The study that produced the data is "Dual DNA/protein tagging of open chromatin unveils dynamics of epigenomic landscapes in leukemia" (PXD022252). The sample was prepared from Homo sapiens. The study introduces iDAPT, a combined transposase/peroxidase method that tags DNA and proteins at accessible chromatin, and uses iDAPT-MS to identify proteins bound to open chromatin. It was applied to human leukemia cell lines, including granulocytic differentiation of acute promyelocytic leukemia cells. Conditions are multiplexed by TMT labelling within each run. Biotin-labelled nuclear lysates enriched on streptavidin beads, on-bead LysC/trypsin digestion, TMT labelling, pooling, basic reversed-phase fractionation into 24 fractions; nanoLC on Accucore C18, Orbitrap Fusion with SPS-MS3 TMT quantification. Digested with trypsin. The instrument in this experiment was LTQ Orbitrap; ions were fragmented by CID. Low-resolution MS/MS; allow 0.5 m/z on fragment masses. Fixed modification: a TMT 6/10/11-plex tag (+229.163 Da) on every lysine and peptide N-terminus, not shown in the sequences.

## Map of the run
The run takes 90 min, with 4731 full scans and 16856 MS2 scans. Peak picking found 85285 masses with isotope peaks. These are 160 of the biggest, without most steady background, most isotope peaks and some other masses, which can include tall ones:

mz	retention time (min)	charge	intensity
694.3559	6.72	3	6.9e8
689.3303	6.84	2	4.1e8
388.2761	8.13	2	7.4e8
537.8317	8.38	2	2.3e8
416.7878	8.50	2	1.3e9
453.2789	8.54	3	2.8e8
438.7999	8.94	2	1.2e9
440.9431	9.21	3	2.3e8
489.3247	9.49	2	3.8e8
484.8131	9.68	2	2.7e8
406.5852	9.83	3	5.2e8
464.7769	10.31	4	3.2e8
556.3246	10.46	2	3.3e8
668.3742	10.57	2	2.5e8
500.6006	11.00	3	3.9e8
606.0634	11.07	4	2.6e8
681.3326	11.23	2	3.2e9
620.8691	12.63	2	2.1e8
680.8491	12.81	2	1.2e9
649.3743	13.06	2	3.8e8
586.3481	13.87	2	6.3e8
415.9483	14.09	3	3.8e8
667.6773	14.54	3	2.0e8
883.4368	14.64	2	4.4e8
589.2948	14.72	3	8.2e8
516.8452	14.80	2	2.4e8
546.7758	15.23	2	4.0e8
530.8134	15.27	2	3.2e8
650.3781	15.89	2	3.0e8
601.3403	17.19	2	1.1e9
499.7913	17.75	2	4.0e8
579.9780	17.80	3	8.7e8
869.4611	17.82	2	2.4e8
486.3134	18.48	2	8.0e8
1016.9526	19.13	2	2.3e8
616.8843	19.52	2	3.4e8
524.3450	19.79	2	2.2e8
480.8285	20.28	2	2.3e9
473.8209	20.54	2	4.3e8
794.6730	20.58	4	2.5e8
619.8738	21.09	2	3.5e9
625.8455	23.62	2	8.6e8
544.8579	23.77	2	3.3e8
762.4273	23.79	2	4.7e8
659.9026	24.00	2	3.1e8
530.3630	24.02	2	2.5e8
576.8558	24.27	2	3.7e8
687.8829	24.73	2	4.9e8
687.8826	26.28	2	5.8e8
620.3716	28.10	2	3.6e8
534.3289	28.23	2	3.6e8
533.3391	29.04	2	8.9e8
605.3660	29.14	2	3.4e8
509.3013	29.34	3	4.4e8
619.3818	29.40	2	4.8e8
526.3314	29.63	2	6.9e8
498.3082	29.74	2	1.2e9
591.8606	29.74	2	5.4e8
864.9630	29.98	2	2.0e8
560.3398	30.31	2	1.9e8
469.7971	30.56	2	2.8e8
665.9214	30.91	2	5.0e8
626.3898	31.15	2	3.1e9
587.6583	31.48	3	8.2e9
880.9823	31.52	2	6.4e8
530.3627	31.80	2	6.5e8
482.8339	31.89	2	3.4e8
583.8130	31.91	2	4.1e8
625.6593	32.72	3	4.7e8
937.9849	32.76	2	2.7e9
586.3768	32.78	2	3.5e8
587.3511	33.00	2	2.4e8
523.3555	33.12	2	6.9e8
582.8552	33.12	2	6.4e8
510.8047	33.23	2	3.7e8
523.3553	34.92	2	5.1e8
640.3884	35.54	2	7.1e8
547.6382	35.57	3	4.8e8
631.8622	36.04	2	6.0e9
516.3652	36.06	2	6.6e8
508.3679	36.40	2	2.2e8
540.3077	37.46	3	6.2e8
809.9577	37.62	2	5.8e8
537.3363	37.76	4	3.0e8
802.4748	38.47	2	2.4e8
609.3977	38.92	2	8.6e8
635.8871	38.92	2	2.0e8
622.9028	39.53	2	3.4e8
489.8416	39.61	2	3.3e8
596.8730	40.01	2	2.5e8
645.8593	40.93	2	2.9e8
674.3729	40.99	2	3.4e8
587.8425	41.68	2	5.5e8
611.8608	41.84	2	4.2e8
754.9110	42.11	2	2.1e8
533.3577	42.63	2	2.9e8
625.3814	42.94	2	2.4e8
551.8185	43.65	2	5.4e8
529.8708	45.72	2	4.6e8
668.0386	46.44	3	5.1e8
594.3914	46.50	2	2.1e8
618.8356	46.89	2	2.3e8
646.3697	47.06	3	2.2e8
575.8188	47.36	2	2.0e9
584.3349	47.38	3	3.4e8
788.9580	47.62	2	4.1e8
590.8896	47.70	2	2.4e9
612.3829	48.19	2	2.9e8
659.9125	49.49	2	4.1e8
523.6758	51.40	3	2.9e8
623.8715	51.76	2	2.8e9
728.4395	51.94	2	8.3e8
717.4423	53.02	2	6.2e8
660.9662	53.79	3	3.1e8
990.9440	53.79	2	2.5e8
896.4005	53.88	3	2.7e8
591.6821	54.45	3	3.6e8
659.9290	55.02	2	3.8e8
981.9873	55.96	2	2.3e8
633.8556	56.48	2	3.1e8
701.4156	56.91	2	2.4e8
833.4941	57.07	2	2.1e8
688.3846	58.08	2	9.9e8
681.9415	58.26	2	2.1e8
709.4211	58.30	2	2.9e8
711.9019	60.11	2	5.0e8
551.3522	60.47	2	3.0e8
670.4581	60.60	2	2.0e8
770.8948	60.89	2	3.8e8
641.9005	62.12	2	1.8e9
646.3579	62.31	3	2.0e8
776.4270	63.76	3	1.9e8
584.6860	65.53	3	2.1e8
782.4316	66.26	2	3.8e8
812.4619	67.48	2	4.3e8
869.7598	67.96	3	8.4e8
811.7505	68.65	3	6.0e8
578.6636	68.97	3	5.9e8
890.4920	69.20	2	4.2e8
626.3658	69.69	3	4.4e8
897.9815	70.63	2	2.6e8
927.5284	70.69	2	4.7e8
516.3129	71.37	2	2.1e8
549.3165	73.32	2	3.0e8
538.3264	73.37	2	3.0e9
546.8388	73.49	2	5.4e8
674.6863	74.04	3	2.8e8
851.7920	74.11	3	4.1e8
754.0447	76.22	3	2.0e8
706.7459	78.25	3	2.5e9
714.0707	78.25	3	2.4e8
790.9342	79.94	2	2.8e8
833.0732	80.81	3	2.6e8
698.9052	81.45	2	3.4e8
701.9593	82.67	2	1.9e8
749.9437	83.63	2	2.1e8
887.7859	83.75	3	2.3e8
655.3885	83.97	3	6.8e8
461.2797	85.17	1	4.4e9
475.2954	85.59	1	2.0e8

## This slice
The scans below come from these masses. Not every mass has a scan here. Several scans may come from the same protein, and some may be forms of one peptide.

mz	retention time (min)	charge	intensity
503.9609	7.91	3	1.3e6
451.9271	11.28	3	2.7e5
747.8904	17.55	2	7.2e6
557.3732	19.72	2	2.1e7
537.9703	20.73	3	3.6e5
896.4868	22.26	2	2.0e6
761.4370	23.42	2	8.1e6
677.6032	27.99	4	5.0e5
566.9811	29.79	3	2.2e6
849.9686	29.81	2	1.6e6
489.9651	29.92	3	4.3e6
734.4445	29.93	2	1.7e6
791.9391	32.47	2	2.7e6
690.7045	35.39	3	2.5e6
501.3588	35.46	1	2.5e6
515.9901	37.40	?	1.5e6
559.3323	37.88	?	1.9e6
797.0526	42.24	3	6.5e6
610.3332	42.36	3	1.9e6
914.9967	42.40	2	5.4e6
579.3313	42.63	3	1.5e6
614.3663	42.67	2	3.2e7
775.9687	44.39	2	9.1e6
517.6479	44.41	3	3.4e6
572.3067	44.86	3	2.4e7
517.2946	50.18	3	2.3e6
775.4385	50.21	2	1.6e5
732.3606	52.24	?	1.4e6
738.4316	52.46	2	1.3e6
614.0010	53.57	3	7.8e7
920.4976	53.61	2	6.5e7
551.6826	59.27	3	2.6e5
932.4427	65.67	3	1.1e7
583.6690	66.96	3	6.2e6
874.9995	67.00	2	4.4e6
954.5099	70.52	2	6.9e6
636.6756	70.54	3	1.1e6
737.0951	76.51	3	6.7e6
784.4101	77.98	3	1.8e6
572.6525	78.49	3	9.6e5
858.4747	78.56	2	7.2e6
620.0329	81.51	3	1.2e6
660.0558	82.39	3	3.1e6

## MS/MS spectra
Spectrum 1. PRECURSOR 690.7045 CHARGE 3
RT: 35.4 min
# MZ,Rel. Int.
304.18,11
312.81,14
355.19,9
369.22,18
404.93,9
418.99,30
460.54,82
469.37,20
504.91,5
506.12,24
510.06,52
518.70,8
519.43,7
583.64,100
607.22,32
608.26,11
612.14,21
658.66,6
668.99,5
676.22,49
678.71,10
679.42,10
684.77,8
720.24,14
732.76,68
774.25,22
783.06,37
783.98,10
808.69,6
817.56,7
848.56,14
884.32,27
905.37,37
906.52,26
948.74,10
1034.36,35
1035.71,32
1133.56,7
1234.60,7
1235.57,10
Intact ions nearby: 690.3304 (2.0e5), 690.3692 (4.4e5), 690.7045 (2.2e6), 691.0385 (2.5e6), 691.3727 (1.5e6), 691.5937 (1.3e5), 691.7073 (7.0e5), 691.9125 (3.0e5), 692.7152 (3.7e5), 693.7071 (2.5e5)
Interpretation: VTHGLVTVEGQLTSDER
Chance of being right: 99%
Close rivals: -
Identified fragments: 506.12 = y4, 607.22 = y5, 720.24 = y6, 905.37 = y8, 1034.36 = y9, 1133.56 = y10, 1234.60 = y11, 312.81 = b4²⁺, 369.22 = b5²⁺, 469.37 = b7²⁺, 518.70 = b8²⁺, 583.64 = b9²⁺, 612.14 = b10²⁺, 676.22 = b11²⁺, 732.76 = b12²⁺, 783.06 = b13²⁺, 884.32 = b15²⁺, 948.74 = b16²⁺, 817.56 = b14-H2O²⁺, 304.18 = y2 or y5²⁺, 418.99 = y3 or b6²⁺, 684.77 = prec-H2O³⁺, 608.26 = y5+i, 906.52 = y8+i

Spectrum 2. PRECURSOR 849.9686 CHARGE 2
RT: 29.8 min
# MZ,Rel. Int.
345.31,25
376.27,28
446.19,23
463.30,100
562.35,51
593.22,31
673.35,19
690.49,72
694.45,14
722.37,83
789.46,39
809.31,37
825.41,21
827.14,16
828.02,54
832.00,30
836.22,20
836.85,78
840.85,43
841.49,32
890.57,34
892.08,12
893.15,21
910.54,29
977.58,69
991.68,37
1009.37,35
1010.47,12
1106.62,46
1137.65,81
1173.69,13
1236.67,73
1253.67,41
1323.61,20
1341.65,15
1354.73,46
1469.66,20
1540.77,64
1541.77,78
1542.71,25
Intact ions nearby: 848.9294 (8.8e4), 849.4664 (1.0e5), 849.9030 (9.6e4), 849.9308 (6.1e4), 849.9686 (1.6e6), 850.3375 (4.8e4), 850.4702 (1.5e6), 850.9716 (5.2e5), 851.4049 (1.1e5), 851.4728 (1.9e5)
Interpretation: DTFESTVQVSK
Chance of being right: 99%
Close rivals: -
Identified fragments: 376.27 = y1, 463.30 = y2, 562.35 = y3, 690.49 = y4, 789.46 = y5, 890.57 = y6, 977.58 = y7, 1106.62 = y8, 1253.67 = y9, 1354.73 = y10, 345.31 = b1, 446.19 = b2, 593.22 = b3, 722.37 = b4, 809.31 = b5, 910.54 = b6, 1009.37 = b7, 1137.65 = b8, 1236.67 = b9, 1323.61 = b10, 673.35 = y4-NH3, 694.45 = a4, 840.85 = prec-H2O²⁺, 1010.47 = b7+i

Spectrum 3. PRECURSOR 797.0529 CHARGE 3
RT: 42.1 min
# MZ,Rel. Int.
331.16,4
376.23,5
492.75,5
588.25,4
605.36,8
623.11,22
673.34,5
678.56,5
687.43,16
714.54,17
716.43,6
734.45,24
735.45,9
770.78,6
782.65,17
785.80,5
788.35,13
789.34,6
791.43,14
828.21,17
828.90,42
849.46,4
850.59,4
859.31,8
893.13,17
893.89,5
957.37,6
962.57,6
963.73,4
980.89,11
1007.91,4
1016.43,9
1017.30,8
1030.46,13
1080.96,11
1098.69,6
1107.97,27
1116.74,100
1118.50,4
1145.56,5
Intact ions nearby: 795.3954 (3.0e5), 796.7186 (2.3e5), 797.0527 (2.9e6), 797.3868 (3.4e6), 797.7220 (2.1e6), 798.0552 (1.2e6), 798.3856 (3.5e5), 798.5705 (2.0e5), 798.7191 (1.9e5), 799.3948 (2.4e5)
Interpretation: TVNEDVEEMEIDEQTK with a sodium ion in place of a proton (+21.982 Da) (unlocalised)
Chance of being right: 90%
Close rivals: -
Identified fragments: 376.23 = y1, 605.36 = y3, 734.45 = y4, 849.46 = y5, 962.57 = y6, 623.11 = y8²⁺, 687.43 = y9²⁺, 980.89 = y14²⁺, 1030.46 = y15²⁺, 331.16 = b1, 673.34 = b4, 788.35 = b5, 1016.43 = b7, 1145.56 = b8, 714.54 = b10²⁺, 770.78 = b11²⁺, 828.21 = b12²⁺, 893.13 = b13²⁺, 588.25 = y3-NH3, 716.43 = y4-H2O, 791.43 = prec-H2O³⁺, 735.45 = y4+i, 789.34 = b5+i, 963.73 = y6+i

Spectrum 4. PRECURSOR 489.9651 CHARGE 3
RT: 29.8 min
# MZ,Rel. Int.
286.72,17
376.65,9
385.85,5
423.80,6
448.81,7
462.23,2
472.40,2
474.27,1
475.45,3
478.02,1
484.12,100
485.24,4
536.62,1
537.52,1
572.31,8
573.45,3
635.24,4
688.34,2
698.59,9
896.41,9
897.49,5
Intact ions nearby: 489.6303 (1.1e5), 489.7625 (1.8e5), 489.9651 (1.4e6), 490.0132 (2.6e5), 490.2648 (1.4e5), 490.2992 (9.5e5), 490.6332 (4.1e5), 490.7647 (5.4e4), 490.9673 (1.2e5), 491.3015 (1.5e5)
Interpretation: ELPEPTPVK
Chance of being right: 99%
Close rivals: -
Identified fragments: 475.45 = y2, 572.31 = y3, 286.72 = y3²⁺, 385.85 = y5²⁺, 472.40 = b2, 698.59 = b4, 896.41 = b6, 448.81 = b6²⁺, 376.65 = y1 or y5-H2O²⁺, 484.12 = prec-H2O³⁺, 573.45 = y3+i, 897.49 = b6+i

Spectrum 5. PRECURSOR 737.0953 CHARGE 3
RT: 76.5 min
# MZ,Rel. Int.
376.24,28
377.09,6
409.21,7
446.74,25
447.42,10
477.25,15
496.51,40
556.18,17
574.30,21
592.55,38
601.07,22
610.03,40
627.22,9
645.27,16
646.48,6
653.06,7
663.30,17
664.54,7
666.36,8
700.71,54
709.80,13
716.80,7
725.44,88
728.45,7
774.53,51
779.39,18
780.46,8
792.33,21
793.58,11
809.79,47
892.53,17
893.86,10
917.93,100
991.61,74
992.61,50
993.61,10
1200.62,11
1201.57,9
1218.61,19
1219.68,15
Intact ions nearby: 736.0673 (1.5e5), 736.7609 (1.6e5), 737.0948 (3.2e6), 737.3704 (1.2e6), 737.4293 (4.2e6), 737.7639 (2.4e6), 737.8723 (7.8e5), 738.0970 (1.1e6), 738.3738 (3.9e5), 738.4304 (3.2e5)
Interpretation: EPPIIIVPESLEADTK
Chance of being right: 99%
Close rivals: -
Identified fragments: 376.24 = y1, 477.25 = y2, 663.30 = y4, 792.33 = y5, 1218.61 = y9, 610.03 = y9²⁺, 666.36 = b4, 779.39 = b5, 892.53 = b6, 446.74 = b6²⁺, 991.61 = b7, 653.06 = b10²⁺, 709.80 = b11²⁺, 809.79 = b13²⁺, 917.93 = b15²⁺, 574.30 = y3-H2O, 645.27 = y4-H2O, 1200.62 = y9-H2O, 700.71 = b11-H2O²⁺, 496.51 = b7²⁺ or y7²⁺, 377.09 = y1+i, 780.46 = b5+i, 1201.57 = y9-H2O+i, 1219.68 = y9+i

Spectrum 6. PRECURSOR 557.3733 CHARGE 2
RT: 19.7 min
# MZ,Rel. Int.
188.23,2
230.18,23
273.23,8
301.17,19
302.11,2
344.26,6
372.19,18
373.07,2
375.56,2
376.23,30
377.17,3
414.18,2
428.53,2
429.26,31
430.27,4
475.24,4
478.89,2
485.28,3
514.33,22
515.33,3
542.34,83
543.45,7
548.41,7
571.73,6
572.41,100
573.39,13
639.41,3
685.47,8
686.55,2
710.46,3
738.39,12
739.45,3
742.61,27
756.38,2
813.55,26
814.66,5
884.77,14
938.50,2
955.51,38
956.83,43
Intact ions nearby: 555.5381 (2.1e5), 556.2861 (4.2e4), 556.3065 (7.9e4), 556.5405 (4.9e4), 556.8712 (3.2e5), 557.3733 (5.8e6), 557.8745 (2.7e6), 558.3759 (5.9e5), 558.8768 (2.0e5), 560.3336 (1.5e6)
Interpretation: AAGLPVK
Chance of being right: 99%
Close rivals: -
Identified fragments: 376.23 = y1, 475.24 = y2, 572.41 = y3, 685.47 = y4, 742.61 = y5, 813.55 = y6, 301.17 = b1, 372.19 = b2, 429.26 = b3, 542.34 = b4, 639.41 = b5, 738.39 = b6, 273.23 = a1, 344.26 = a2, 514.33 = a4, 710.46 = a6, 548.41 = prec-H2O²⁺, 373.07 = b2+i, 377.17 = y1+i, 430.27 = b3+i, 543.45 = b4+i, 573.39 = y3+i, 686.55 = y4+i, 739.45 = b6+i, 814.66 = y6+i

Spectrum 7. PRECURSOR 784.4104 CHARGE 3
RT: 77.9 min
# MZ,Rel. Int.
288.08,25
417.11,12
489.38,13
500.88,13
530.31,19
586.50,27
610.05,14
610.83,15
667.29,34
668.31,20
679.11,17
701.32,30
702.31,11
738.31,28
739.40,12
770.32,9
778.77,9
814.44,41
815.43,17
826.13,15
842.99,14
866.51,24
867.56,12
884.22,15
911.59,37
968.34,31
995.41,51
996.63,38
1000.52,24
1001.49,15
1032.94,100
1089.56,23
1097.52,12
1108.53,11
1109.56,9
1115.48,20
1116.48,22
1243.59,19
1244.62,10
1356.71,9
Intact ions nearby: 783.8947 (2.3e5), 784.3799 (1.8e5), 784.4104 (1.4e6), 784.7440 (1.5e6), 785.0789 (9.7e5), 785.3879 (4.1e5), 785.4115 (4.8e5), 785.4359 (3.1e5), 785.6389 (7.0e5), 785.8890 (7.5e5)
Interpretation: QLN[Deamidated]DLWDQIEQAHLELR
Chance of being right: 75%
Close rivals: Q[Deamidated]LNDLWDQIEQAHLELR - 20%
These differ only in where the modification sits.
Identified fragments for the first candidate: 288.08 = y2, 417.11 = y3, 530.31 = y4, 667.29 = y5, 738.31 = y6, 866.51 = y7, 995.41 = y8, 1108.53 = y9, 826.13 = y13²⁺, 701.32 = b4, 814.44 = b5, 1000.52 = b6, 500.88 = b6²⁺, 1115.48 = b7, 1243.59 = b8, 1356.71 = b9, 679.11 = b9²⁺, 842.99 = b12²⁺, 911.59 = b13²⁺, 968.34 = b14²⁺, 1032.94 = b15²⁺, 489.38 = y8-H2O²⁺, 1097.52 = b7-H2O, 778.77 = prec-H2O³⁺, 702.31 = b4+i, 739.40 = y6+i, 815.43 = b5+i, 867.56 = y7+i, 1001.49 = b6+i, 1109.56 = y9+i, 1244.62 = b8+i

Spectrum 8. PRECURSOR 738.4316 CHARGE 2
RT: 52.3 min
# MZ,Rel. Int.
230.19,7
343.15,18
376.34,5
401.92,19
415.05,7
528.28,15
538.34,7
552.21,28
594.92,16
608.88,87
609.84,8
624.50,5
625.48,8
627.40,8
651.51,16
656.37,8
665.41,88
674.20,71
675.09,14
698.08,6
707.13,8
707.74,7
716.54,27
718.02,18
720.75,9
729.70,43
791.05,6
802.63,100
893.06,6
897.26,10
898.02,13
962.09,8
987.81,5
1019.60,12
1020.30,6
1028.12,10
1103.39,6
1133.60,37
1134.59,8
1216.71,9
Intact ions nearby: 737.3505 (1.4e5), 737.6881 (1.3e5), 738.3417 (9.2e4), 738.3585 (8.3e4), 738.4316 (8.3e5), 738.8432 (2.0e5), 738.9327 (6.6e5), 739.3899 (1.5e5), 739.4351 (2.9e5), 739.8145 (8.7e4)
Interpretation: LPPHQPGFILQ
Chance of being right: 95%
Close rivals: -
Identified fragments: 674.20 = y6, 802.63 = y7, 1133.60 = y10, 343.15 = b1, 401.92 = b5²⁺, 1103.39 = b8, 552.21 = b8²⁺, 1216.71 = b9, 608.88 = b9²⁺, 665.41 = b10²⁺, 1019.60 = y9-NH3, 729.70 = prec-H2O²⁺, 675.09 = y6+i, 1134.59 = y10+i

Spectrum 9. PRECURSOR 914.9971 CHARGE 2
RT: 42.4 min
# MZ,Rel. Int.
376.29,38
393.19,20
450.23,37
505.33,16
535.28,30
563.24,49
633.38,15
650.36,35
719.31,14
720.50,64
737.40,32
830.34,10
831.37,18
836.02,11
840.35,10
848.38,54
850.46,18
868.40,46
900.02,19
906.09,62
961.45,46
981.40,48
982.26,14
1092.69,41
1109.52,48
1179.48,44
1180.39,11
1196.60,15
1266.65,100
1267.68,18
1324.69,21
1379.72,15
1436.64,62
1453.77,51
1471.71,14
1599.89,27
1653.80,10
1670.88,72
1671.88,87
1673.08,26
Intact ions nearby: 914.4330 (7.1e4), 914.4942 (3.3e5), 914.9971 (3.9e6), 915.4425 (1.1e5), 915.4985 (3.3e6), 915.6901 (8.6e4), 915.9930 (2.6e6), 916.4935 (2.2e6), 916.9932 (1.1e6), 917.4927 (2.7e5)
Interpretation: YGISSMIQSQEK
Chance of being right: 99%
Close rivals: -
Identified fragments: 376.29 = y1, 505.33 = y2, 633.38 = y3, 720.50 = y4, 848.38 = y5, 961.45 = y6, 1092.69 = y7, 1179.48 = y8, 1266.65 = y9, 1379.72 = y10, 1436.64 = y11, 393.19 = b1, 450.23 = b2, 563.24 = b3, 650.36 = b4, 737.40 = b5, 868.40 = b6, 981.40 = b7, 1109.52 = b8, 1196.60 = b9, 1324.69 = b10, 1453.77 = b11, 830.34 = y5-H2O, 831.37 = y5-NH3, 719.31 = b5-H2O, 850.46 = b6-H2O, 535.28 = a3, 840.35 = a6, 906.09 = prec-H2O²⁺, 982.26 = b7+i, 1180.39 = y8+i, 1267.68 = y9+i

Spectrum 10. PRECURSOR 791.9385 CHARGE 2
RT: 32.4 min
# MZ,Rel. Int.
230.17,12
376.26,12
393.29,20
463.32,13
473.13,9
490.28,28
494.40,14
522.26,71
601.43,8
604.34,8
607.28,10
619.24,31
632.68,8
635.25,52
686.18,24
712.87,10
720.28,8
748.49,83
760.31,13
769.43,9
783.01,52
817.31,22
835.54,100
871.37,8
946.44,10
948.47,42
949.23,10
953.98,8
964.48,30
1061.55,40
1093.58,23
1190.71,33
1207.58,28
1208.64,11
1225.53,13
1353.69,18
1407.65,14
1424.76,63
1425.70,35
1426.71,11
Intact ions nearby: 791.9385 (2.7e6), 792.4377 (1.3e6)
Interpretation: YELLSEENK
Chance of being right: 99%
Close rivals: -
Identified fragments: 376.26 = y1, 490.28 = y2, 619.24 = y3, 948.47 = y6, 1061.55 = y7, 1190.71 = y8, 393.29 = b1, 522.26 = b2, 635.25 = b3, 964.48 = b6, 1093.58 = b7, 1207.58 = b8, 604.34 = b8²⁺, 473.13 = y2-NH3, 601.43 = y3-H2O, 946.44 = b6-H2O, 494.40 = a2, 607.28 = a3, 748.49 = y4 or b4, 817.31 = b5-H2O or y5-H2O, 835.54 = y5 or b5, 783.01 = prec-H2O²⁺, 1208.64 = b8+i

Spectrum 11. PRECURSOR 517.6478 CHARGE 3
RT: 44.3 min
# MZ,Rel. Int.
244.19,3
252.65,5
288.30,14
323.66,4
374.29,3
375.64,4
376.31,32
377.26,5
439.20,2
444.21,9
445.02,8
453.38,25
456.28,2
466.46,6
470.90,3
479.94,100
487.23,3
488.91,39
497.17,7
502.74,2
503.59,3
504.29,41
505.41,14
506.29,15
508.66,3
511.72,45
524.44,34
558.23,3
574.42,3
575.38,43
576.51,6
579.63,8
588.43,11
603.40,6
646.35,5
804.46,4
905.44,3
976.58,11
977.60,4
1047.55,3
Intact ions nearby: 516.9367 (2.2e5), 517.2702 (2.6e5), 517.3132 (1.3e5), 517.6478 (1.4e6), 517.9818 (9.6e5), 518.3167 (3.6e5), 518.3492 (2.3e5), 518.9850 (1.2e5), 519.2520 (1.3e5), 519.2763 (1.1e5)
Interpretation: LLFSNTAAQK
Chance of being right: 99%
Close rivals: -
Identified fragments: 376.31 = y1, 504.29 = y2, 252.65 = y2²⁺, 575.38 = y3, 288.30 = y3²⁺, 646.35 = y4, 323.66 = y4²⁺, 374.29 = y5²⁺, 456.28 = b2, 603.40 = b3, 804.46 = b5, 905.44 = b6, 453.38 = b6²⁺, 976.58 = b7, 488.91 = b7²⁺, 1047.55 = b8, 524.44 = b8²⁺, 588.43 = b9²⁺, 487.23 = y2-NH3, 444.21 = b6-H2O²⁺, 479.94 = b7-H2O²⁺, 511.72 = prec-H2O³⁺, 377.26 = y1+i, 505.41 = y2+i, 576.51 = y3+i, 977.60 = b7+i

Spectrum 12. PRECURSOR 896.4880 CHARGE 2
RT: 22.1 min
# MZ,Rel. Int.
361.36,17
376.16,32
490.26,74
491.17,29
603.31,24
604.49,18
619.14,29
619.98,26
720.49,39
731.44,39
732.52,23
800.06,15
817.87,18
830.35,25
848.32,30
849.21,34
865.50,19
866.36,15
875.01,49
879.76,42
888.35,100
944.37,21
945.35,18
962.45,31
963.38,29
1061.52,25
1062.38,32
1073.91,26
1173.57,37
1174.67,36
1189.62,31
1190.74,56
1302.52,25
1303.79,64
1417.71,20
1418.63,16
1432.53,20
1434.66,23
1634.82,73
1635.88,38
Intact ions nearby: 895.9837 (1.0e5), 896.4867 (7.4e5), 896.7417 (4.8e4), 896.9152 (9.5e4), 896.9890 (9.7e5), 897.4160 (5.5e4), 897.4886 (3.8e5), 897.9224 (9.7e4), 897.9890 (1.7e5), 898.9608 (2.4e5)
Interpretation: MEETQNVQLNK
Chance of being right: 99%
Close rivals: -
Identified fragments: 376.16 = y1, 603.31 = y3, 731.44 = y4, 1173.57 = y8, 361.36 = b1, 619.14 = b3, 720.49 = b4, 848.32 = b5, 962.45 = b6, 1061.52 = b7, 1189.62 = b8, 490.26 = y2 or b2, 830.35 = y5 or b5-H2O, 944.37 = b6-H2O or y6, 1302.52 = b9 or y9, 888.35 = prec-NH3²⁺, 732.52 = y4+i

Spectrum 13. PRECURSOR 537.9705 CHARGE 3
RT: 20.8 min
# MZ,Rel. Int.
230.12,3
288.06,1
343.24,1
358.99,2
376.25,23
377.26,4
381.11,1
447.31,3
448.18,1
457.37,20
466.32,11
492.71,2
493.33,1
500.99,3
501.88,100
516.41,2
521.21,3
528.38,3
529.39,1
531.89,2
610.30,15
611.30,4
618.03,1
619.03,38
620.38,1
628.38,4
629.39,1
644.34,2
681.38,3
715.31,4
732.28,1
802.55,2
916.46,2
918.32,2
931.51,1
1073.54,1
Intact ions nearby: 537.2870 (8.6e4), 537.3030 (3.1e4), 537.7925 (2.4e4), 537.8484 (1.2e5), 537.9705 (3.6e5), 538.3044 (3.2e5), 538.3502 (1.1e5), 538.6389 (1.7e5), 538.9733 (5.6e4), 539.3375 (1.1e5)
Interpretation: SVVEASEAAYK
Chance of being right: 99%
Close rivals: -
Identified fragments: 376.25 = y1, 610.30 = y3, 681.38 = y4, 644.34 = b4, 715.31 = b5, 466.32 = b7²⁺, 501.88 = b8²⁺, 1073.54 = b9, 619.03 = b10²⁺, 521.21 = y2-H2O, 457.37 = b7-H2O²⁺, 528.38 = b9-H2O²⁺, 531.89 = prec-H2O³⁺, 377.26 = y1+i, 611.30 = y3+i

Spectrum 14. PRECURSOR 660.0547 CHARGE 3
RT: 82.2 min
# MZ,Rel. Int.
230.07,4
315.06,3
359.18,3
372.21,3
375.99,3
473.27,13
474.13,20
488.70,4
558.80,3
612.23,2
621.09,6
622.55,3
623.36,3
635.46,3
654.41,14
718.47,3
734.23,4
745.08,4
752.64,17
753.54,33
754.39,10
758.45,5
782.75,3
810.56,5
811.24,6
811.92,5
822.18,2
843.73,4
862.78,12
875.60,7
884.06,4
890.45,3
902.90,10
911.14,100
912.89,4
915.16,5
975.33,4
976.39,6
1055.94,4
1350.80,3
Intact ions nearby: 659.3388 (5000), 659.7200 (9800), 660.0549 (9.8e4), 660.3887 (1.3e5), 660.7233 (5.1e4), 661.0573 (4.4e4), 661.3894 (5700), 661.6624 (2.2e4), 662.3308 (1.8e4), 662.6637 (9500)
Interpretation: EDFLQLFNLRPK
Chance of being right: 99%
Close rivals: -
Identified fragments: 375.99 = y1, 473.27 = y2, 315.06 = y3²⁺, 558.80 = y7²⁺, 752.64 = y10²⁺, 810.56 = y11²⁺, 474.13 = b2, 621.09 = b3, 734.23 = b4, 975.33 = b6, 753.54 = b10²⁺, 612.23 = y3-NH3

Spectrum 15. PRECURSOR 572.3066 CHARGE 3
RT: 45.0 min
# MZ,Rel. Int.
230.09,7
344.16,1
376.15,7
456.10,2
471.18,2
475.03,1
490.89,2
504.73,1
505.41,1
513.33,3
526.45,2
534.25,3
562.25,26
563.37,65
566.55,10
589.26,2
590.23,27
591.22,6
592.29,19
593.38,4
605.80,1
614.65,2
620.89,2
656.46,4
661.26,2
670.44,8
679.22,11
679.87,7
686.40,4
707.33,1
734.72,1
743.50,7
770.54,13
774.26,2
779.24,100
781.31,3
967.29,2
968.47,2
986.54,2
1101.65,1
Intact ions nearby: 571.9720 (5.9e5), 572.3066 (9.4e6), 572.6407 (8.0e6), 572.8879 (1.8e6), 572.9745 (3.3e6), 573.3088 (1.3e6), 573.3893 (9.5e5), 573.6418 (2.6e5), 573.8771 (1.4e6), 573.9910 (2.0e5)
Interpretation: NMDAIIVDSEK with a sodium ion in place of a proton (+21.982 Da) (unlocalised)
Chance of being right: 90%
Close rivals: -
Identified fragments: 376.15 = y1, 592.29 = y3, 563.37 = y8²⁺, 686.40 = y10²⁺, 590.23 = b3, 661.26 = b4, 986.54 = b7, 670.44 = b10²⁺, 562.25 = a3 or b8²⁺, 566.55 = prec-H2O³⁺, 591.22 = b3+i, 593.38 = y3+i

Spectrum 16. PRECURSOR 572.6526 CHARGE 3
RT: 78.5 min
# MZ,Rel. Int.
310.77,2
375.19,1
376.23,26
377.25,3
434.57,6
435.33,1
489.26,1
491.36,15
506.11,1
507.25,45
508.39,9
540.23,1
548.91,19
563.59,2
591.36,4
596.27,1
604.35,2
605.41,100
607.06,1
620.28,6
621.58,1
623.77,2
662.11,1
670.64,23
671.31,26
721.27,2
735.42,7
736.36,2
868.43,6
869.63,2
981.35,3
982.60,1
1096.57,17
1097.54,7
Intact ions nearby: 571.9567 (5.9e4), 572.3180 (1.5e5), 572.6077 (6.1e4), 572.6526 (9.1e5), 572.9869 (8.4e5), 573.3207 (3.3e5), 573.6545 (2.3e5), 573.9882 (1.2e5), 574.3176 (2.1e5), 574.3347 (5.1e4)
Interpretation: VYNDFLDIMK
Chance of being right: 99%
Close rivals: -
Identified fragments: 376.23 = y1, 507.25 = y2, 620.28 = y3, 310.77 = y3²⁺, 735.42 = y4, 721.27 = b4, 868.43 = b5, 434.57 = b5²⁺, 981.35 = b6, 491.36 = b6²⁺, 1096.57 = b7, 548.91 = b7²⁺, 605.41 = b8²⁺, 671.31 = b9²⁺, 377.25 = y1+i, 508.39 = y2+i, 736.36 = y4+i, 869.63 = b5+i, 1097.54 = b7+i

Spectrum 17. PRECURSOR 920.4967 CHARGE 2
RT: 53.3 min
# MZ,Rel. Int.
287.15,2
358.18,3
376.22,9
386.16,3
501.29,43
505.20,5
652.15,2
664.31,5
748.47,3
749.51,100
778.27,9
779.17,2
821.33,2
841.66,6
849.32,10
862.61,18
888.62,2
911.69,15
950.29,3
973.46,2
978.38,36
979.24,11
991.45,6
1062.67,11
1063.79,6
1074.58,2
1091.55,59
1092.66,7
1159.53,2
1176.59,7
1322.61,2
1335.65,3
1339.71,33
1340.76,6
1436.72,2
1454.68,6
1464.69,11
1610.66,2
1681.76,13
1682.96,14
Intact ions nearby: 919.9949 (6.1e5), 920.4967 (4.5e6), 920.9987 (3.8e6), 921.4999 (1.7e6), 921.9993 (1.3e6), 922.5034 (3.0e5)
Interpretation: GVDYNAEIPFEK
Chance of being right: 99%
Close rivals: -
Identified fragments: 376.22 = y1, 505.20 = y2, 749.51 = y4, 862.61 = y5, 991.45 = y6, 1062.67 = y7, 1176.59 = y8, 1339.71 = y9, 1454.68 = y10, 287.15 = b1, 386.16 = b2, 501.29 = b3, 664.31 = b4, 778.27 = b5, 849.32 = b6, 978.38 = b7, 1091.55 = b8, 1335.65 = b10, 1464.69 = b11, 973.46 = y6-H2O, 1322.61 = y9-NH3, 1074.58 = b8-NH3, 911.69 = prec-H2O²⁺, 779.17 = b5+i, 979.24 = b7+i, 1063.79 = y7+i, 1092.66 = b8+i, 1340.76 = y9+i

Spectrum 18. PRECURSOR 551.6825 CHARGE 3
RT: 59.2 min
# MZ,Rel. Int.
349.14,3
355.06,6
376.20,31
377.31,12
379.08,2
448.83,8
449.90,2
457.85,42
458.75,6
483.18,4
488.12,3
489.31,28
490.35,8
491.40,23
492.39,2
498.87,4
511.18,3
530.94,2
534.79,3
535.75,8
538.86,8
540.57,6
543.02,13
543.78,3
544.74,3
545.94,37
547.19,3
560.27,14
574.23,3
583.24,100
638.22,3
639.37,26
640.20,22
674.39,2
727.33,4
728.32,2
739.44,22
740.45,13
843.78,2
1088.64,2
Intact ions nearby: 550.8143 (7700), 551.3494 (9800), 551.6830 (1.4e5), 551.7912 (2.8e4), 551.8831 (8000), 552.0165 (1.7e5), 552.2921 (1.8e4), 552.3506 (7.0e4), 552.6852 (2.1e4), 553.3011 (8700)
Interpretation: VVPLTPEQALK
Chance of being right: 85%
Close rivals: -
Identified fragments: 376.20 = y1, 489.31 = y2, 560.27 = y3, 457.85 = y6²⁺, 638.22 = b4, 739.44 = b5, 483.18 = b7²⁺, 583.24 = b9²⁺, 639.37 = b10²⁺, 545.94 = prec-H2O³⁺, 490.35 = y2+i, 740.45 = b5+i

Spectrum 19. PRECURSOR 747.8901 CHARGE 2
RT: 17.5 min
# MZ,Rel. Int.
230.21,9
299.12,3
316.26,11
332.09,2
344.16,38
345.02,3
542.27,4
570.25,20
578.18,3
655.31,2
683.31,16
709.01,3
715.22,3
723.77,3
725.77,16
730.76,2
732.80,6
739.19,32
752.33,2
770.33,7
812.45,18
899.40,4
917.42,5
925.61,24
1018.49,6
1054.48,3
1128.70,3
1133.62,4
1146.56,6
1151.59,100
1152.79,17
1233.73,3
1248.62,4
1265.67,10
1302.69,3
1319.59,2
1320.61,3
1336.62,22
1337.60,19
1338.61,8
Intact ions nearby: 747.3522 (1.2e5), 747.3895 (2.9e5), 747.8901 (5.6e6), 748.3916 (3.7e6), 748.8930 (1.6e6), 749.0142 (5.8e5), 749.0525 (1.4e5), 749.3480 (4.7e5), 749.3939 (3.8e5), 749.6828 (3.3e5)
Interpretation: NPEISFTQSSR
Chance of being right: 99%
Close rivals: -
Identified fragments: 578.18 = y5, 812.45 = y7, 925.61 = y8, 1054.48 = y9, 1151.59 = y10, 344.16 = b1, 570.25 = b3, 683.31 = b4, 770.33 = b5, 917.42 = b6, 1018.49 = b7, 1146.56 = b8, 1233.73 = b9, 1320.61 = b10, 332.09 = y3-NH3, 1133.62 = y10-H2O, 752.33 = b5-H2O, 899.40 = b6-H2O, 1302.69 = b10-H2O, 316.26 = a1, 542.27 = a3, 655.31 = a4, 739.19 = prec-H2O²⁺, 1152.79 = y10+i

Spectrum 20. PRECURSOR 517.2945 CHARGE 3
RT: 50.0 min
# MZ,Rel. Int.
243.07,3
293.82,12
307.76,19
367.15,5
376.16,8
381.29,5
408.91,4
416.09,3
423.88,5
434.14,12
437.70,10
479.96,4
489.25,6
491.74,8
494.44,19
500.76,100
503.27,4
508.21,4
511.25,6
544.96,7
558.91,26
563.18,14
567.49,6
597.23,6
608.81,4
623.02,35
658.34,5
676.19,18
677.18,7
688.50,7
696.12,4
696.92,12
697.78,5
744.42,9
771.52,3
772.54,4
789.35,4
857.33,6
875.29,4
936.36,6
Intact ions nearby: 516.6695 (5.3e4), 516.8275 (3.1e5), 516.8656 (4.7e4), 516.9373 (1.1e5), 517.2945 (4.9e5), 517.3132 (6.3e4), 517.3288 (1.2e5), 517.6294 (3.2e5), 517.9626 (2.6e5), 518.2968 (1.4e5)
Interpretation: RVEFILEQMR
Chance of being right: 99%
Close rivals: -
Identified fragments: 434.14 = y3, 563.18 = y4, 676.19 = y5, 789.35 = y6, 936.36 = y7, 243.07 = b2²⁺, 307.76 = b3²⁺, 381.29 = b4²⁺, 437.70 = b5²⁺, 494.44 = b6²⁺, 558.91 = b7²⁺, 623.02 = b8²⁺, 688.50 = b9²⁺, 416.09 = y3-H2O, 597.23 = b3-NH3, 744.42 = b4-NH3, 677.18 = y5+i

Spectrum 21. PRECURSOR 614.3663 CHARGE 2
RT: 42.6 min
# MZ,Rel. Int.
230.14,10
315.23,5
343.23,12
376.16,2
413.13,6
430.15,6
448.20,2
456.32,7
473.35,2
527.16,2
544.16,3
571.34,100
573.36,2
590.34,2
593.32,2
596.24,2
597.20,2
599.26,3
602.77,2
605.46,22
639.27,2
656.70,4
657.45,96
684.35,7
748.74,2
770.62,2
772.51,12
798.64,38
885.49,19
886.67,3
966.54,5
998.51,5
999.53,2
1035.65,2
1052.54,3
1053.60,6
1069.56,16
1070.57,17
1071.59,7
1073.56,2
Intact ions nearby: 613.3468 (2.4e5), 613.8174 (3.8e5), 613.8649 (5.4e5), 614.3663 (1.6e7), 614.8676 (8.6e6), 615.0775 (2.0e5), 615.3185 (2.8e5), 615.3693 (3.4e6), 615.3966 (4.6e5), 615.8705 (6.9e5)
Interpretation: LLDLNPASR
Chance of being right: 99%
Close rivals: -
Identified fragments: 430.15 = y4, 544.16 = y5, 657.45 = y6, 772.51 = y7, 885.49 = y8, 343.23 = b1, 456.32 = b2, 571.34 = b3, 684.35 = b4, 798.64 = b5, 966.54 = b7, 1053.60 = b8, 413.13 = y4-NH3, 527.16 = y5-NH3, 639.27 = y6-H2O, 1035.65 = b8-H2O, 605.46 = prec-H2O²⁺, 886.67 = y8+i

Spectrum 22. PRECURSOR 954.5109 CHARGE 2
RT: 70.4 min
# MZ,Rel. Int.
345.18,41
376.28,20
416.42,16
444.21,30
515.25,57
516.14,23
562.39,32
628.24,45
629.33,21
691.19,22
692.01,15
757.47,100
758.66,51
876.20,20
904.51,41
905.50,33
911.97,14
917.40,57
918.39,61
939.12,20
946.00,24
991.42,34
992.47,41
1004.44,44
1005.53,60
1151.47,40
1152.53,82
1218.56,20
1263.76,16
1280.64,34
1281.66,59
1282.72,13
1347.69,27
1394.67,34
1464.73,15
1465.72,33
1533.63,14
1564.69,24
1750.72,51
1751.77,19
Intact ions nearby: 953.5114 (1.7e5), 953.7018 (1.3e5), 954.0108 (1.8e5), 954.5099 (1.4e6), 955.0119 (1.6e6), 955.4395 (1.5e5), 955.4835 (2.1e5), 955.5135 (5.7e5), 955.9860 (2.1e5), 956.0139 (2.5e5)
Interpretation: DVAIEFSPEEWK
Chance of being right: 99%
Close rivals: -
Identified fragments: 376.28 = y1, 562.39 = y2, 691.19 = y3, 917.40 = y5, 1004.44 = y6, 1151.47 = y7, 1280.64 = y8, 1464.73 = y10, 345.18 = b1, 444.21 = b2, 515.25 = b3, 628.24 = b4, 757.47 = b5, 904.51 = b6, 991.42 = b7, 416.42 = a2, 516.14 = b3+i, 629.33 = b4+i, 758.66 = b5+i

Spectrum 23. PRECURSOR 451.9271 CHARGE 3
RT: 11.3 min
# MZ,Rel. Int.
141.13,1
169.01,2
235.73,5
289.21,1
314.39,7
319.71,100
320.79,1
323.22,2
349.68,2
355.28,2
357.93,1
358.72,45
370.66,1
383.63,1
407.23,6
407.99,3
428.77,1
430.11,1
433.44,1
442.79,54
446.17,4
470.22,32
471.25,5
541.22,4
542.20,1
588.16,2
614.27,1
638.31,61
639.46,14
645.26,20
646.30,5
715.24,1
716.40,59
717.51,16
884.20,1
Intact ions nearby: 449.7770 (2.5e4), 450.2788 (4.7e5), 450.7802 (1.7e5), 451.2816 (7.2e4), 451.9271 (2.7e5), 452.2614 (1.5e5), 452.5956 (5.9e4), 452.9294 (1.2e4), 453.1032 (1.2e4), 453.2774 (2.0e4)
Interpretation: GTLSGAPAPPTR
Chance of being right: 90%
Close rivals: -
Identified fragments: 470.22 = y4, 235.73 = y4²⁺, 541.22 = y5, 638.31 = y6, 319.71 = y6²⁺, 588.16 = b4, 645.26 = b5, 323.22 = b5²⁺, 716.40 = b6, 358.72 = b6²⁺, 407.23 = b7²⁺, 442.79 = b8²⁺, 446.17 = prec-H2O³⁺, 471.25 = y4+i, 542.20 = y5+i, 639.46 = y6+i, 646.30 = b5+i, 717.51 = b6+i

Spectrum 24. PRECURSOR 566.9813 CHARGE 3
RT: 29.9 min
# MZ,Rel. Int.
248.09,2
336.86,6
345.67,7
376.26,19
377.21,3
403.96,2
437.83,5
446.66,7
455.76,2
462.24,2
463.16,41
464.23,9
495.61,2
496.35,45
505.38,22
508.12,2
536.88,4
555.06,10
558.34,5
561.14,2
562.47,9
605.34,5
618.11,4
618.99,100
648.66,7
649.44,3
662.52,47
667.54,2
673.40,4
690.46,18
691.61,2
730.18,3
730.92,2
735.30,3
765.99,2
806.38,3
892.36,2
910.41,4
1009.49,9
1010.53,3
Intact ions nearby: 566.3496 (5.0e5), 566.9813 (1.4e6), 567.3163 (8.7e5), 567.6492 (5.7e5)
The same neutral mass as scan 2, at another charge and at about the same time. The peaks in common include scan 2's b6, b7, y1, y2, y3 and y4.
Interpretation: DTFESTVQVSK
Chance of being right: 99%
Close rivals: -
Identified fragments: 376.26 = y1, 463.16 = y2, 562.47 = y3, 690.46 = y4, 910.41 = b6, 455.76 = b6²⁺, 1009.49 = b7, 505.38 = b7²⁺, 618.99 = b9²⁺, 662.52 = b10²⁺, 673.40 = y4-NH3, 496.35 = b7-H2O²⁺, 377.21 = y1+i, 464.23 = y2+i, 691.61 = y4+i, 1010.53 = b7+i

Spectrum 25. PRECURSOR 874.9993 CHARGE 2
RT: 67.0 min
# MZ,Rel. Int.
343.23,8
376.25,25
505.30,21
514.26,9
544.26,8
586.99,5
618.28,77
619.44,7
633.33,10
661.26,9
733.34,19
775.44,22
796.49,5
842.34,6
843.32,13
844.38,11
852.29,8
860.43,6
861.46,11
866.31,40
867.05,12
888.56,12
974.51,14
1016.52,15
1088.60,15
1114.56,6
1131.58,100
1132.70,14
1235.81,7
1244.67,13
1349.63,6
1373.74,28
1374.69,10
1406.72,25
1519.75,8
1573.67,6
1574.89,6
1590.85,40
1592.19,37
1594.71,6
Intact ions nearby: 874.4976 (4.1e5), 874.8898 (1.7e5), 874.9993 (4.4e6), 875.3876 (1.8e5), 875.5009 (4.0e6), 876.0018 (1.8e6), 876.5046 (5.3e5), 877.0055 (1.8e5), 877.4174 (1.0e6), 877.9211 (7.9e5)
Interpretation: LGNFNLQDIEK
Chance of being right: 99%
Close rivals: -
Identified fragments: 376.25 = y1, 505.30 = y2, 618.28 = y3, 733.34 = y4, 861.46 = y5, 974.51 = y6, 1088.60 = y7, 1235.81 = y8, 1349.63 = y9, 1406.72 = y10, 343.23 = b1, 514.26 = b3, 661.26 = b4, 775.44 = b5, 888.56 = b6, 1016.52 = b7, 1131.58 = b8, 1244.67 = b9, 1373.74 = b10, 1114.56 = b8-NH3, 633.33 = a4, 860.43 = a6, 866.31 = prec-H2O²⁺, 619.44 = y3+i, 1132.70 = b8+i, 1374.69 = b10+i

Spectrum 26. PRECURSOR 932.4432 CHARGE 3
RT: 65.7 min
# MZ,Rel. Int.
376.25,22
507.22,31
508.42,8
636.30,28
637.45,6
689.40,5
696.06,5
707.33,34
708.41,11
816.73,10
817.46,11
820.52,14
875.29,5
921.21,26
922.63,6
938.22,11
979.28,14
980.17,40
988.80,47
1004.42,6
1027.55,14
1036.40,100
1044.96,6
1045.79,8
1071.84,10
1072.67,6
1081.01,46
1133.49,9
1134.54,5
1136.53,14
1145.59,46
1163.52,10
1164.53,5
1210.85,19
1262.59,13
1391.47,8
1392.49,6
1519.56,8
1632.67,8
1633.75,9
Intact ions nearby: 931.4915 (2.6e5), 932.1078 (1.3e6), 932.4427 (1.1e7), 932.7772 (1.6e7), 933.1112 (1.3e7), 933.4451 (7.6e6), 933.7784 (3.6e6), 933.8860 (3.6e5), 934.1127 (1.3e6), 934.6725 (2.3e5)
Interpretation: EEEEEEEEEQLNQTLAEMK
Chance of being right: 99%
Close rivals: -
Identified fragments: 376.25 = y1, 507.22 = y2, 636.30 = y3, 707.33 = y4, 820.52 = y5, 921.21 = y6, 1163.52 = y8, 875.29 = b5, 1004.42 = b6, 1133.49 = b7, 1262.59 = b8, 1391.47 = b9, 696.06 = b9²⁺, 1519.56 = b10, 1632.67 = b11, 816.73 = b11²⁺, 938.22 = b13²⁺, 988.80 = b14²⁺, 1044.96 = b15²⁺, 689.40 = y4-H2O, 979.28 = b14-H2O²⁺, 1036.40 = b15-H2O²⁺, 1071.84 = b16-H2O²⁺ or b16-NH3²⁺, 1210.85 = b18²⁺ or y18-NH3²⁺, 637.45 = y3+i, 708.41 = y4+i, 1134.54 = b7+i, 1164.53 = y8+i, 1392.49 = b9+i, 1633.75 = b11+i

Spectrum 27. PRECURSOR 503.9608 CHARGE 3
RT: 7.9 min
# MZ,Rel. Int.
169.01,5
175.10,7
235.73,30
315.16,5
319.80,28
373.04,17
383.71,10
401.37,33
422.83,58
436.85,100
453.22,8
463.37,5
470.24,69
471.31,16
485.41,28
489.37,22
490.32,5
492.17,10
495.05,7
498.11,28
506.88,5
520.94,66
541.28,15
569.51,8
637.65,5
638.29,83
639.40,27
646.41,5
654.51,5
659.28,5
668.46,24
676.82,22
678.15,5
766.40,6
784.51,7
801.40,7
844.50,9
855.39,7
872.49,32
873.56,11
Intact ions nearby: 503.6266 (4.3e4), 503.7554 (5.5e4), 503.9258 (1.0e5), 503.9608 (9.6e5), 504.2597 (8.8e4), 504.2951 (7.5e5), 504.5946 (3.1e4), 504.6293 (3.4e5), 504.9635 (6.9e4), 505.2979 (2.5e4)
Compared with scan 23, this peptide measures about 156.10 Da heavier. Shared peaks include that scan's y4, y4²⁺, y5, y6 and y6²⁺. Moved by the same mass, divided by the ion's charge: that scan's b5 to 801.40 (b6 here), b5²⁺ to 401.37 (b6²⁺ here), b6 to 872.49 (b7 here), b6²⁺ to 436.85 (b7²⁺ here), b7²⁺ to 485.41 (b8²⁺ here).
Interpretation: RGTLSGAPAPPTR
Chance of being right: 99%
Close rivals: -
Identified fragments: 175.10 = y1, 470.24 = y4, 235.73 = y4²⁺, 541.28 = y5, 638.29 = y6, 319.80 = y6²⁺, 766.40 = y8, 383.71 = y8²⁺, 801.40 = b6, 401.37 = b6²⁺, 872.49 = b7, 436.85 = b7²⁺, 485.41 = b8²⁺, 520.94 = b9²⁺, 569.51 = b10²⁺, 668.46 = b12²⁺, 453.22 = y4-NH3, 784.51 = b6-NH3, 844.50 = a7, 373.04 = b5²⁺ or y3, 498.11 = prec-H2O³⁺, 471.31 = y4+i, 873.56 = b7+i

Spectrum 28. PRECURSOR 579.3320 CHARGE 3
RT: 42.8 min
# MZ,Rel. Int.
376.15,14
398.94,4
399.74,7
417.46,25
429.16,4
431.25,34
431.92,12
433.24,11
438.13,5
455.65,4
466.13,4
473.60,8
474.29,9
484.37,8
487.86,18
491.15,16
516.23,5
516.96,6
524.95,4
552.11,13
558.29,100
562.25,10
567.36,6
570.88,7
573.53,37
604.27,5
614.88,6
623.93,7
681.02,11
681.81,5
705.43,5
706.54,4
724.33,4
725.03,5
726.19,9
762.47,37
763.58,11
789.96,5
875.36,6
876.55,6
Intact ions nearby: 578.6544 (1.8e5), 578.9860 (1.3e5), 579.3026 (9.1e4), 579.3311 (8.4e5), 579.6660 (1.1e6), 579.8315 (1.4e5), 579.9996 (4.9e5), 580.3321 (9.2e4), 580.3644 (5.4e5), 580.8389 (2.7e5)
Interpretation: AYM[Oxidation]LHIGTLDK
Chance of being right: 85%
Close rivals: -
Identified fragments: 376.15 = y1, 491.15 = y2, 604.27 = y3, 705.43 = y4, 762.47 = y5, 875.36 = y6, 438.13 = y6²⁺, 724.33 = b4, 431.25 = b5²⁺, 487.86 = b6²⁺, 516.23 = b7²⁺, 681.02 = b10²⁺, 573.53 = prec-H2O³⁺, 763.58 = y5+i

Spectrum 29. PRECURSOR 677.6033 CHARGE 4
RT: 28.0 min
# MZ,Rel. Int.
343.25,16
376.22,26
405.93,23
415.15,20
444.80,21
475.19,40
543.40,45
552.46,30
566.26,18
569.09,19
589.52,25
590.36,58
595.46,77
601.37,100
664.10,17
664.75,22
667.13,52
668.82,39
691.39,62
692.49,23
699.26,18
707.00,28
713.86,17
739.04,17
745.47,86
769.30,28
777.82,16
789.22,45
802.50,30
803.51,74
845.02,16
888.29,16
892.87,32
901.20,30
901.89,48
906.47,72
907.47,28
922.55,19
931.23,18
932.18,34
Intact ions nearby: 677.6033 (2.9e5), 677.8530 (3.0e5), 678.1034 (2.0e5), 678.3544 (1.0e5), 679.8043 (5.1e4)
Interpretation: LPELSHPQSDGVDSTSHTDVK
Chance of being right: 99%
Close rivals: -
Identified fragments: 376.22 = y1, 475.19 = y2, 590.36 = y3, 691.39 = y4, 552.46 = y8²⁺, 569.09 = y14³⁺, 901.89 = y15²⁺, 601.37 = y15³⁺, 713.86 = y18³⁺, 343.25 = b1, 769.30 = b5, 906.47 = b6, 566.26 = b8²⁺, 745.47 = y12²⁺ or b12²⁺, 789.22 = y13²⁺ or y20³⁺, 692.49 = y4+i, 907.47 = b6+i

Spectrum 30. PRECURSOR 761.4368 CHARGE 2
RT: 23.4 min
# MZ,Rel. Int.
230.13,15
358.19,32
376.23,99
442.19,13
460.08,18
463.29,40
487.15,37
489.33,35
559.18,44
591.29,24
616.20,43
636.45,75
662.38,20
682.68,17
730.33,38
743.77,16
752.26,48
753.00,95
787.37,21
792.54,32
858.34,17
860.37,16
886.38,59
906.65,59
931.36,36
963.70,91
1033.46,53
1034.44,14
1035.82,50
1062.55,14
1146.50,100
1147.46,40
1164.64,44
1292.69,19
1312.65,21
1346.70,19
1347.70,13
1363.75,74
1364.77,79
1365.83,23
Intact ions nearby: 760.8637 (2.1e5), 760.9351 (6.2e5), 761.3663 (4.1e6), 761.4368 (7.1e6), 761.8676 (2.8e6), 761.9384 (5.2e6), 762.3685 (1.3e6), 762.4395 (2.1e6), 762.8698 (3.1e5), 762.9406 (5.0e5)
Interpretation: QEENGVFIK
Chance of being right: 99%
Close rivals: -
Identified fragments: 376.23 = y1, 489.33 = y2, 636.45 = y3, 792.54 = y5, 906.65 = y6, 1164.64 = y8, 358.19 = b1, 487.15 = b2, 616.20 = b3, 730.33 = b4, 787.37 = b5, 886.38 = b6, 1033.46 = b7, 1146.50 = b8, 858.34 = a6, 752.26 = prec-H2O²⁺, 1034.44 = b7+i, 1147.46 = b8+i

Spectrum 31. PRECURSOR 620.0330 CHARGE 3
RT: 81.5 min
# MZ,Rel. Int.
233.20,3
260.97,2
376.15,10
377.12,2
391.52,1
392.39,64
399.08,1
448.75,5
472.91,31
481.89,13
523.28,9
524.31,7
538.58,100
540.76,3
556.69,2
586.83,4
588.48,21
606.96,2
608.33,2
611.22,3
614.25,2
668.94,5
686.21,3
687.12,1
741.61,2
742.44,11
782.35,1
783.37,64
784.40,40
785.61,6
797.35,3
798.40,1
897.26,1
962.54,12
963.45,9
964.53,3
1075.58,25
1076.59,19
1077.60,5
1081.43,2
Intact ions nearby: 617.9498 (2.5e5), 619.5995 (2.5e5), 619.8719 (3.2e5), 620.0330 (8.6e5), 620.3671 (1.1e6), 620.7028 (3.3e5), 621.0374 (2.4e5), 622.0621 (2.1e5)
Interpretation: QGLTVSFIPYFK
Chance of being right: 90%
Close rivals: -
Identified fragments: 376.15 = y1, 523.28 = y2, 686.21 = y3, 783.37 = y4, 392.39 = y4²⁺, 448.75 = y5²⁺, 962.54 = b7, 481.89 = b7²⁺, 1075.58 = b8, 538.58 = b8²⁺, 586.83 = b9²⁺, 611.22 = b4-H2O, 797.35 = b6-H2O, 472.91 = b7-H2O²⁺, 377.12 = y1+i, 687.12 = y3+i, 784.40 = y4+i, 963.45 = b7+i, 1076.59 = b8+i

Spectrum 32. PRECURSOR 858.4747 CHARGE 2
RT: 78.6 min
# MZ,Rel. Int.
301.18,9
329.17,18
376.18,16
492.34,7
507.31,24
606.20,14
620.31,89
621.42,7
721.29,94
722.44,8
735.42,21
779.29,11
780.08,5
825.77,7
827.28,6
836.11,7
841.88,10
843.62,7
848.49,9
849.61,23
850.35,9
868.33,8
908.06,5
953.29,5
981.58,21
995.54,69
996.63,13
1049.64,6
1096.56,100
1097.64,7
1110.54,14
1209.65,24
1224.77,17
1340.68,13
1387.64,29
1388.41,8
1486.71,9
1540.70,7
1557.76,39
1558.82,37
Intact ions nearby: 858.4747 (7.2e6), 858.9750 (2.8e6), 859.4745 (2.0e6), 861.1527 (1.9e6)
Same neutral mass as scan 16, at another charge and at about the same time. Shared peaks include that scan's b4, b5, b6, b7, y1, y2, y3 and y4.
Interpretation: VYNDFLDIMK
Chance of being right: 99%
Close rivals: -
Identified fragments: 376.18 = y1, 507.31 = y2, 620.31 = y3, 735.42 = y4, 848.49 = y5, 995.54 = y6, 1110.54 = y7, 1224.77 = y8, 1387.64 = y9, 329.17 = b1, 492.34 = b2, 606.20 = b3, 721.29 = b4, 868.33 = b5, 981.58 = b6, 1096.56 = b7, 1209.65 = b8, 1340.68 = b9, 301.18 = a1, 849.61 = prec-H2O²⁺, 621.42 = y3+i, 722.44 = b4+i, 996.63 = y6+i, 1097.64 = b7+i

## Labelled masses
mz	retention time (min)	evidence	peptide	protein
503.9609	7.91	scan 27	RGTLSGAPAPPTR	KIFC1
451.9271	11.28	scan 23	GTLSGAPAPPTR	KIFC1
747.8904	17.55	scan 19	NPEISFTQSSR	SETD2
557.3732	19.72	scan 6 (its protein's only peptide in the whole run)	AAGLPVK	CENPB (rests on one peptide)
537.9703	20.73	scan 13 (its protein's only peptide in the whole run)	SVVEASEAAYK	YWHAH (rests on one peptide)
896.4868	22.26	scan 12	MEETQNVQLNK	VPS37B
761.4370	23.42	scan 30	QEENGVFIK	TRMT1L
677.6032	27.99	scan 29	LPELSHPQSDGVDSTSHTDVK	SETD2
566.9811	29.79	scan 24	DTFESTVQVSK	MTMR14
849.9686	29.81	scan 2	DTFESTVQVSK	MTMR14
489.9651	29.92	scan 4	ELPEPTPVK	BAZ1A
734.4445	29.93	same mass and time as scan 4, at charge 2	ELPEPTPVK	BAZ1A
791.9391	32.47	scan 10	YELLSEENK	BAZ1A
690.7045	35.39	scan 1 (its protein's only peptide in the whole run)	VTHGLVTVEGQLTSDER	CCP110 (rests on one peptide)
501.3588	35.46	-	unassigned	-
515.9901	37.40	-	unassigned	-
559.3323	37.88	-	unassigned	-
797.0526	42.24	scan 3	TVNEDVEEMEIDEQTK and a sodium ion in place of a proton (+21.982 Da), position not fixed by the fragments	BAZ1A
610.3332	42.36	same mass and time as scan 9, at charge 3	YGISSMIQSQEK	DARS1
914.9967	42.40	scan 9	YGISSMIQSQEK	DARS1
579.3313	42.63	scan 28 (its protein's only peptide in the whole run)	AYM[Oxidation]LHIGTLDK	PSTPIP2 (rests on one peptide)
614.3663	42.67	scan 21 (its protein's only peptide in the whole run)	LLDLNPASR	CDC7 (rests on one peptide)
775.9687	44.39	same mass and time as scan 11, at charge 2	LLFSNTAAQK	SIN3A
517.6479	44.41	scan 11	LLFSNTAAQK	SIN3A
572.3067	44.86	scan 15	NMDAIIVDSEK with a sodium ion in place of a proton (+21.982 Da); the site is not settled	SMC1A
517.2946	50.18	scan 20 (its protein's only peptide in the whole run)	RVEFILEQMR	PSMD12 (rests on one peptide)
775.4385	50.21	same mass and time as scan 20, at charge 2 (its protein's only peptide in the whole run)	RVEFILEQMR	PSMD12 (rests on one peptide)
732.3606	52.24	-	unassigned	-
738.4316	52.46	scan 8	LPPHQPGFILQ	VPS37B
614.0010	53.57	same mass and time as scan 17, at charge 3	GVDYNAEIPFEK	CDC5L
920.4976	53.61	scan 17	GVDYNAEIPFEK	CDC5L
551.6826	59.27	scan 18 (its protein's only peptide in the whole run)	VVPLTPEQALK	DYRK3 (rests on one peptide)
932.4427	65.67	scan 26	EEEEEEEEEQLNQTLAEMK	FTSJ3
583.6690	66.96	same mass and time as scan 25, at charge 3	LGNFNLQDIEK	TUT7
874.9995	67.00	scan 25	LGNFNLQDIEK	TUT7
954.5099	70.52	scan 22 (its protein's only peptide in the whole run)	DVAIEFSPEEWK	ZNF718 (or a close relative) (rests on one peptide)
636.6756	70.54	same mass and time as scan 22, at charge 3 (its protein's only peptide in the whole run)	DVAIEFSPEEWK	ZNF718 (or a close relative) (rests on one peptide)
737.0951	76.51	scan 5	EPPIIIVPESLEADTK	SETD2
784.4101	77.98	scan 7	QLN[Deamidated]DLWDQIEQAHLELR (site uncertain)	CDC5L
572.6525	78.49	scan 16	VYNDFLDIMK	SIN3A
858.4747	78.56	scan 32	VYNDFLDIMK	SIN3A
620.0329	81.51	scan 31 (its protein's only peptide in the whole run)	QGLTVSFIPYFK	CDCP1 (rests on one peptide)
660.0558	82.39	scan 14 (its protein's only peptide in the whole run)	EDFLQLFNLRPK	ZNF217 (rests on one peptide)

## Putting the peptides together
- Scans 3, 4 and 10: 3 peptides of Bromodomain adjacent to zinc finger domain protein 1A (BAZ1A, Q9NRL2). These scans cover residues 409-417, 1015-1023 and 1030-1045 of its 1556 residues.
- Scans 5, 19 and 29: 3 peptides of Histone-lysine N-methyltransferase SETD2 (SETD2, Q9BYW2). These scans cover residues 240-255, 1140-1150 and 1157-1177 of its 2564 residues.
- Scans 7 and 17: 2 peptides of Cell division cycle 5-like protein (CDC5L, Q99459). These scans cover residues 207-218 and 734-750 of its 802 residues.
- Scans 8 and 12: 2 peptides of Vacuolar protein sorting-associated protein 37B (VPS37B, Q9H9H4). These scans cover residues 35-45 and 275-285 of its 285 residues.
- Scans 11, 16 and 32: 2 peptides of Paired amphipathic helix protein Sin3a (SIN3A, Q96ST3). These scans cover residues 143-152 and 866-875 of its 1273 residues.
- Scans 23 and 27: 2 peptides of Kinesin-like protein KIFC1 (KIFC1, Q9BW19). These scans cover residues 357-369 of its 673 residues.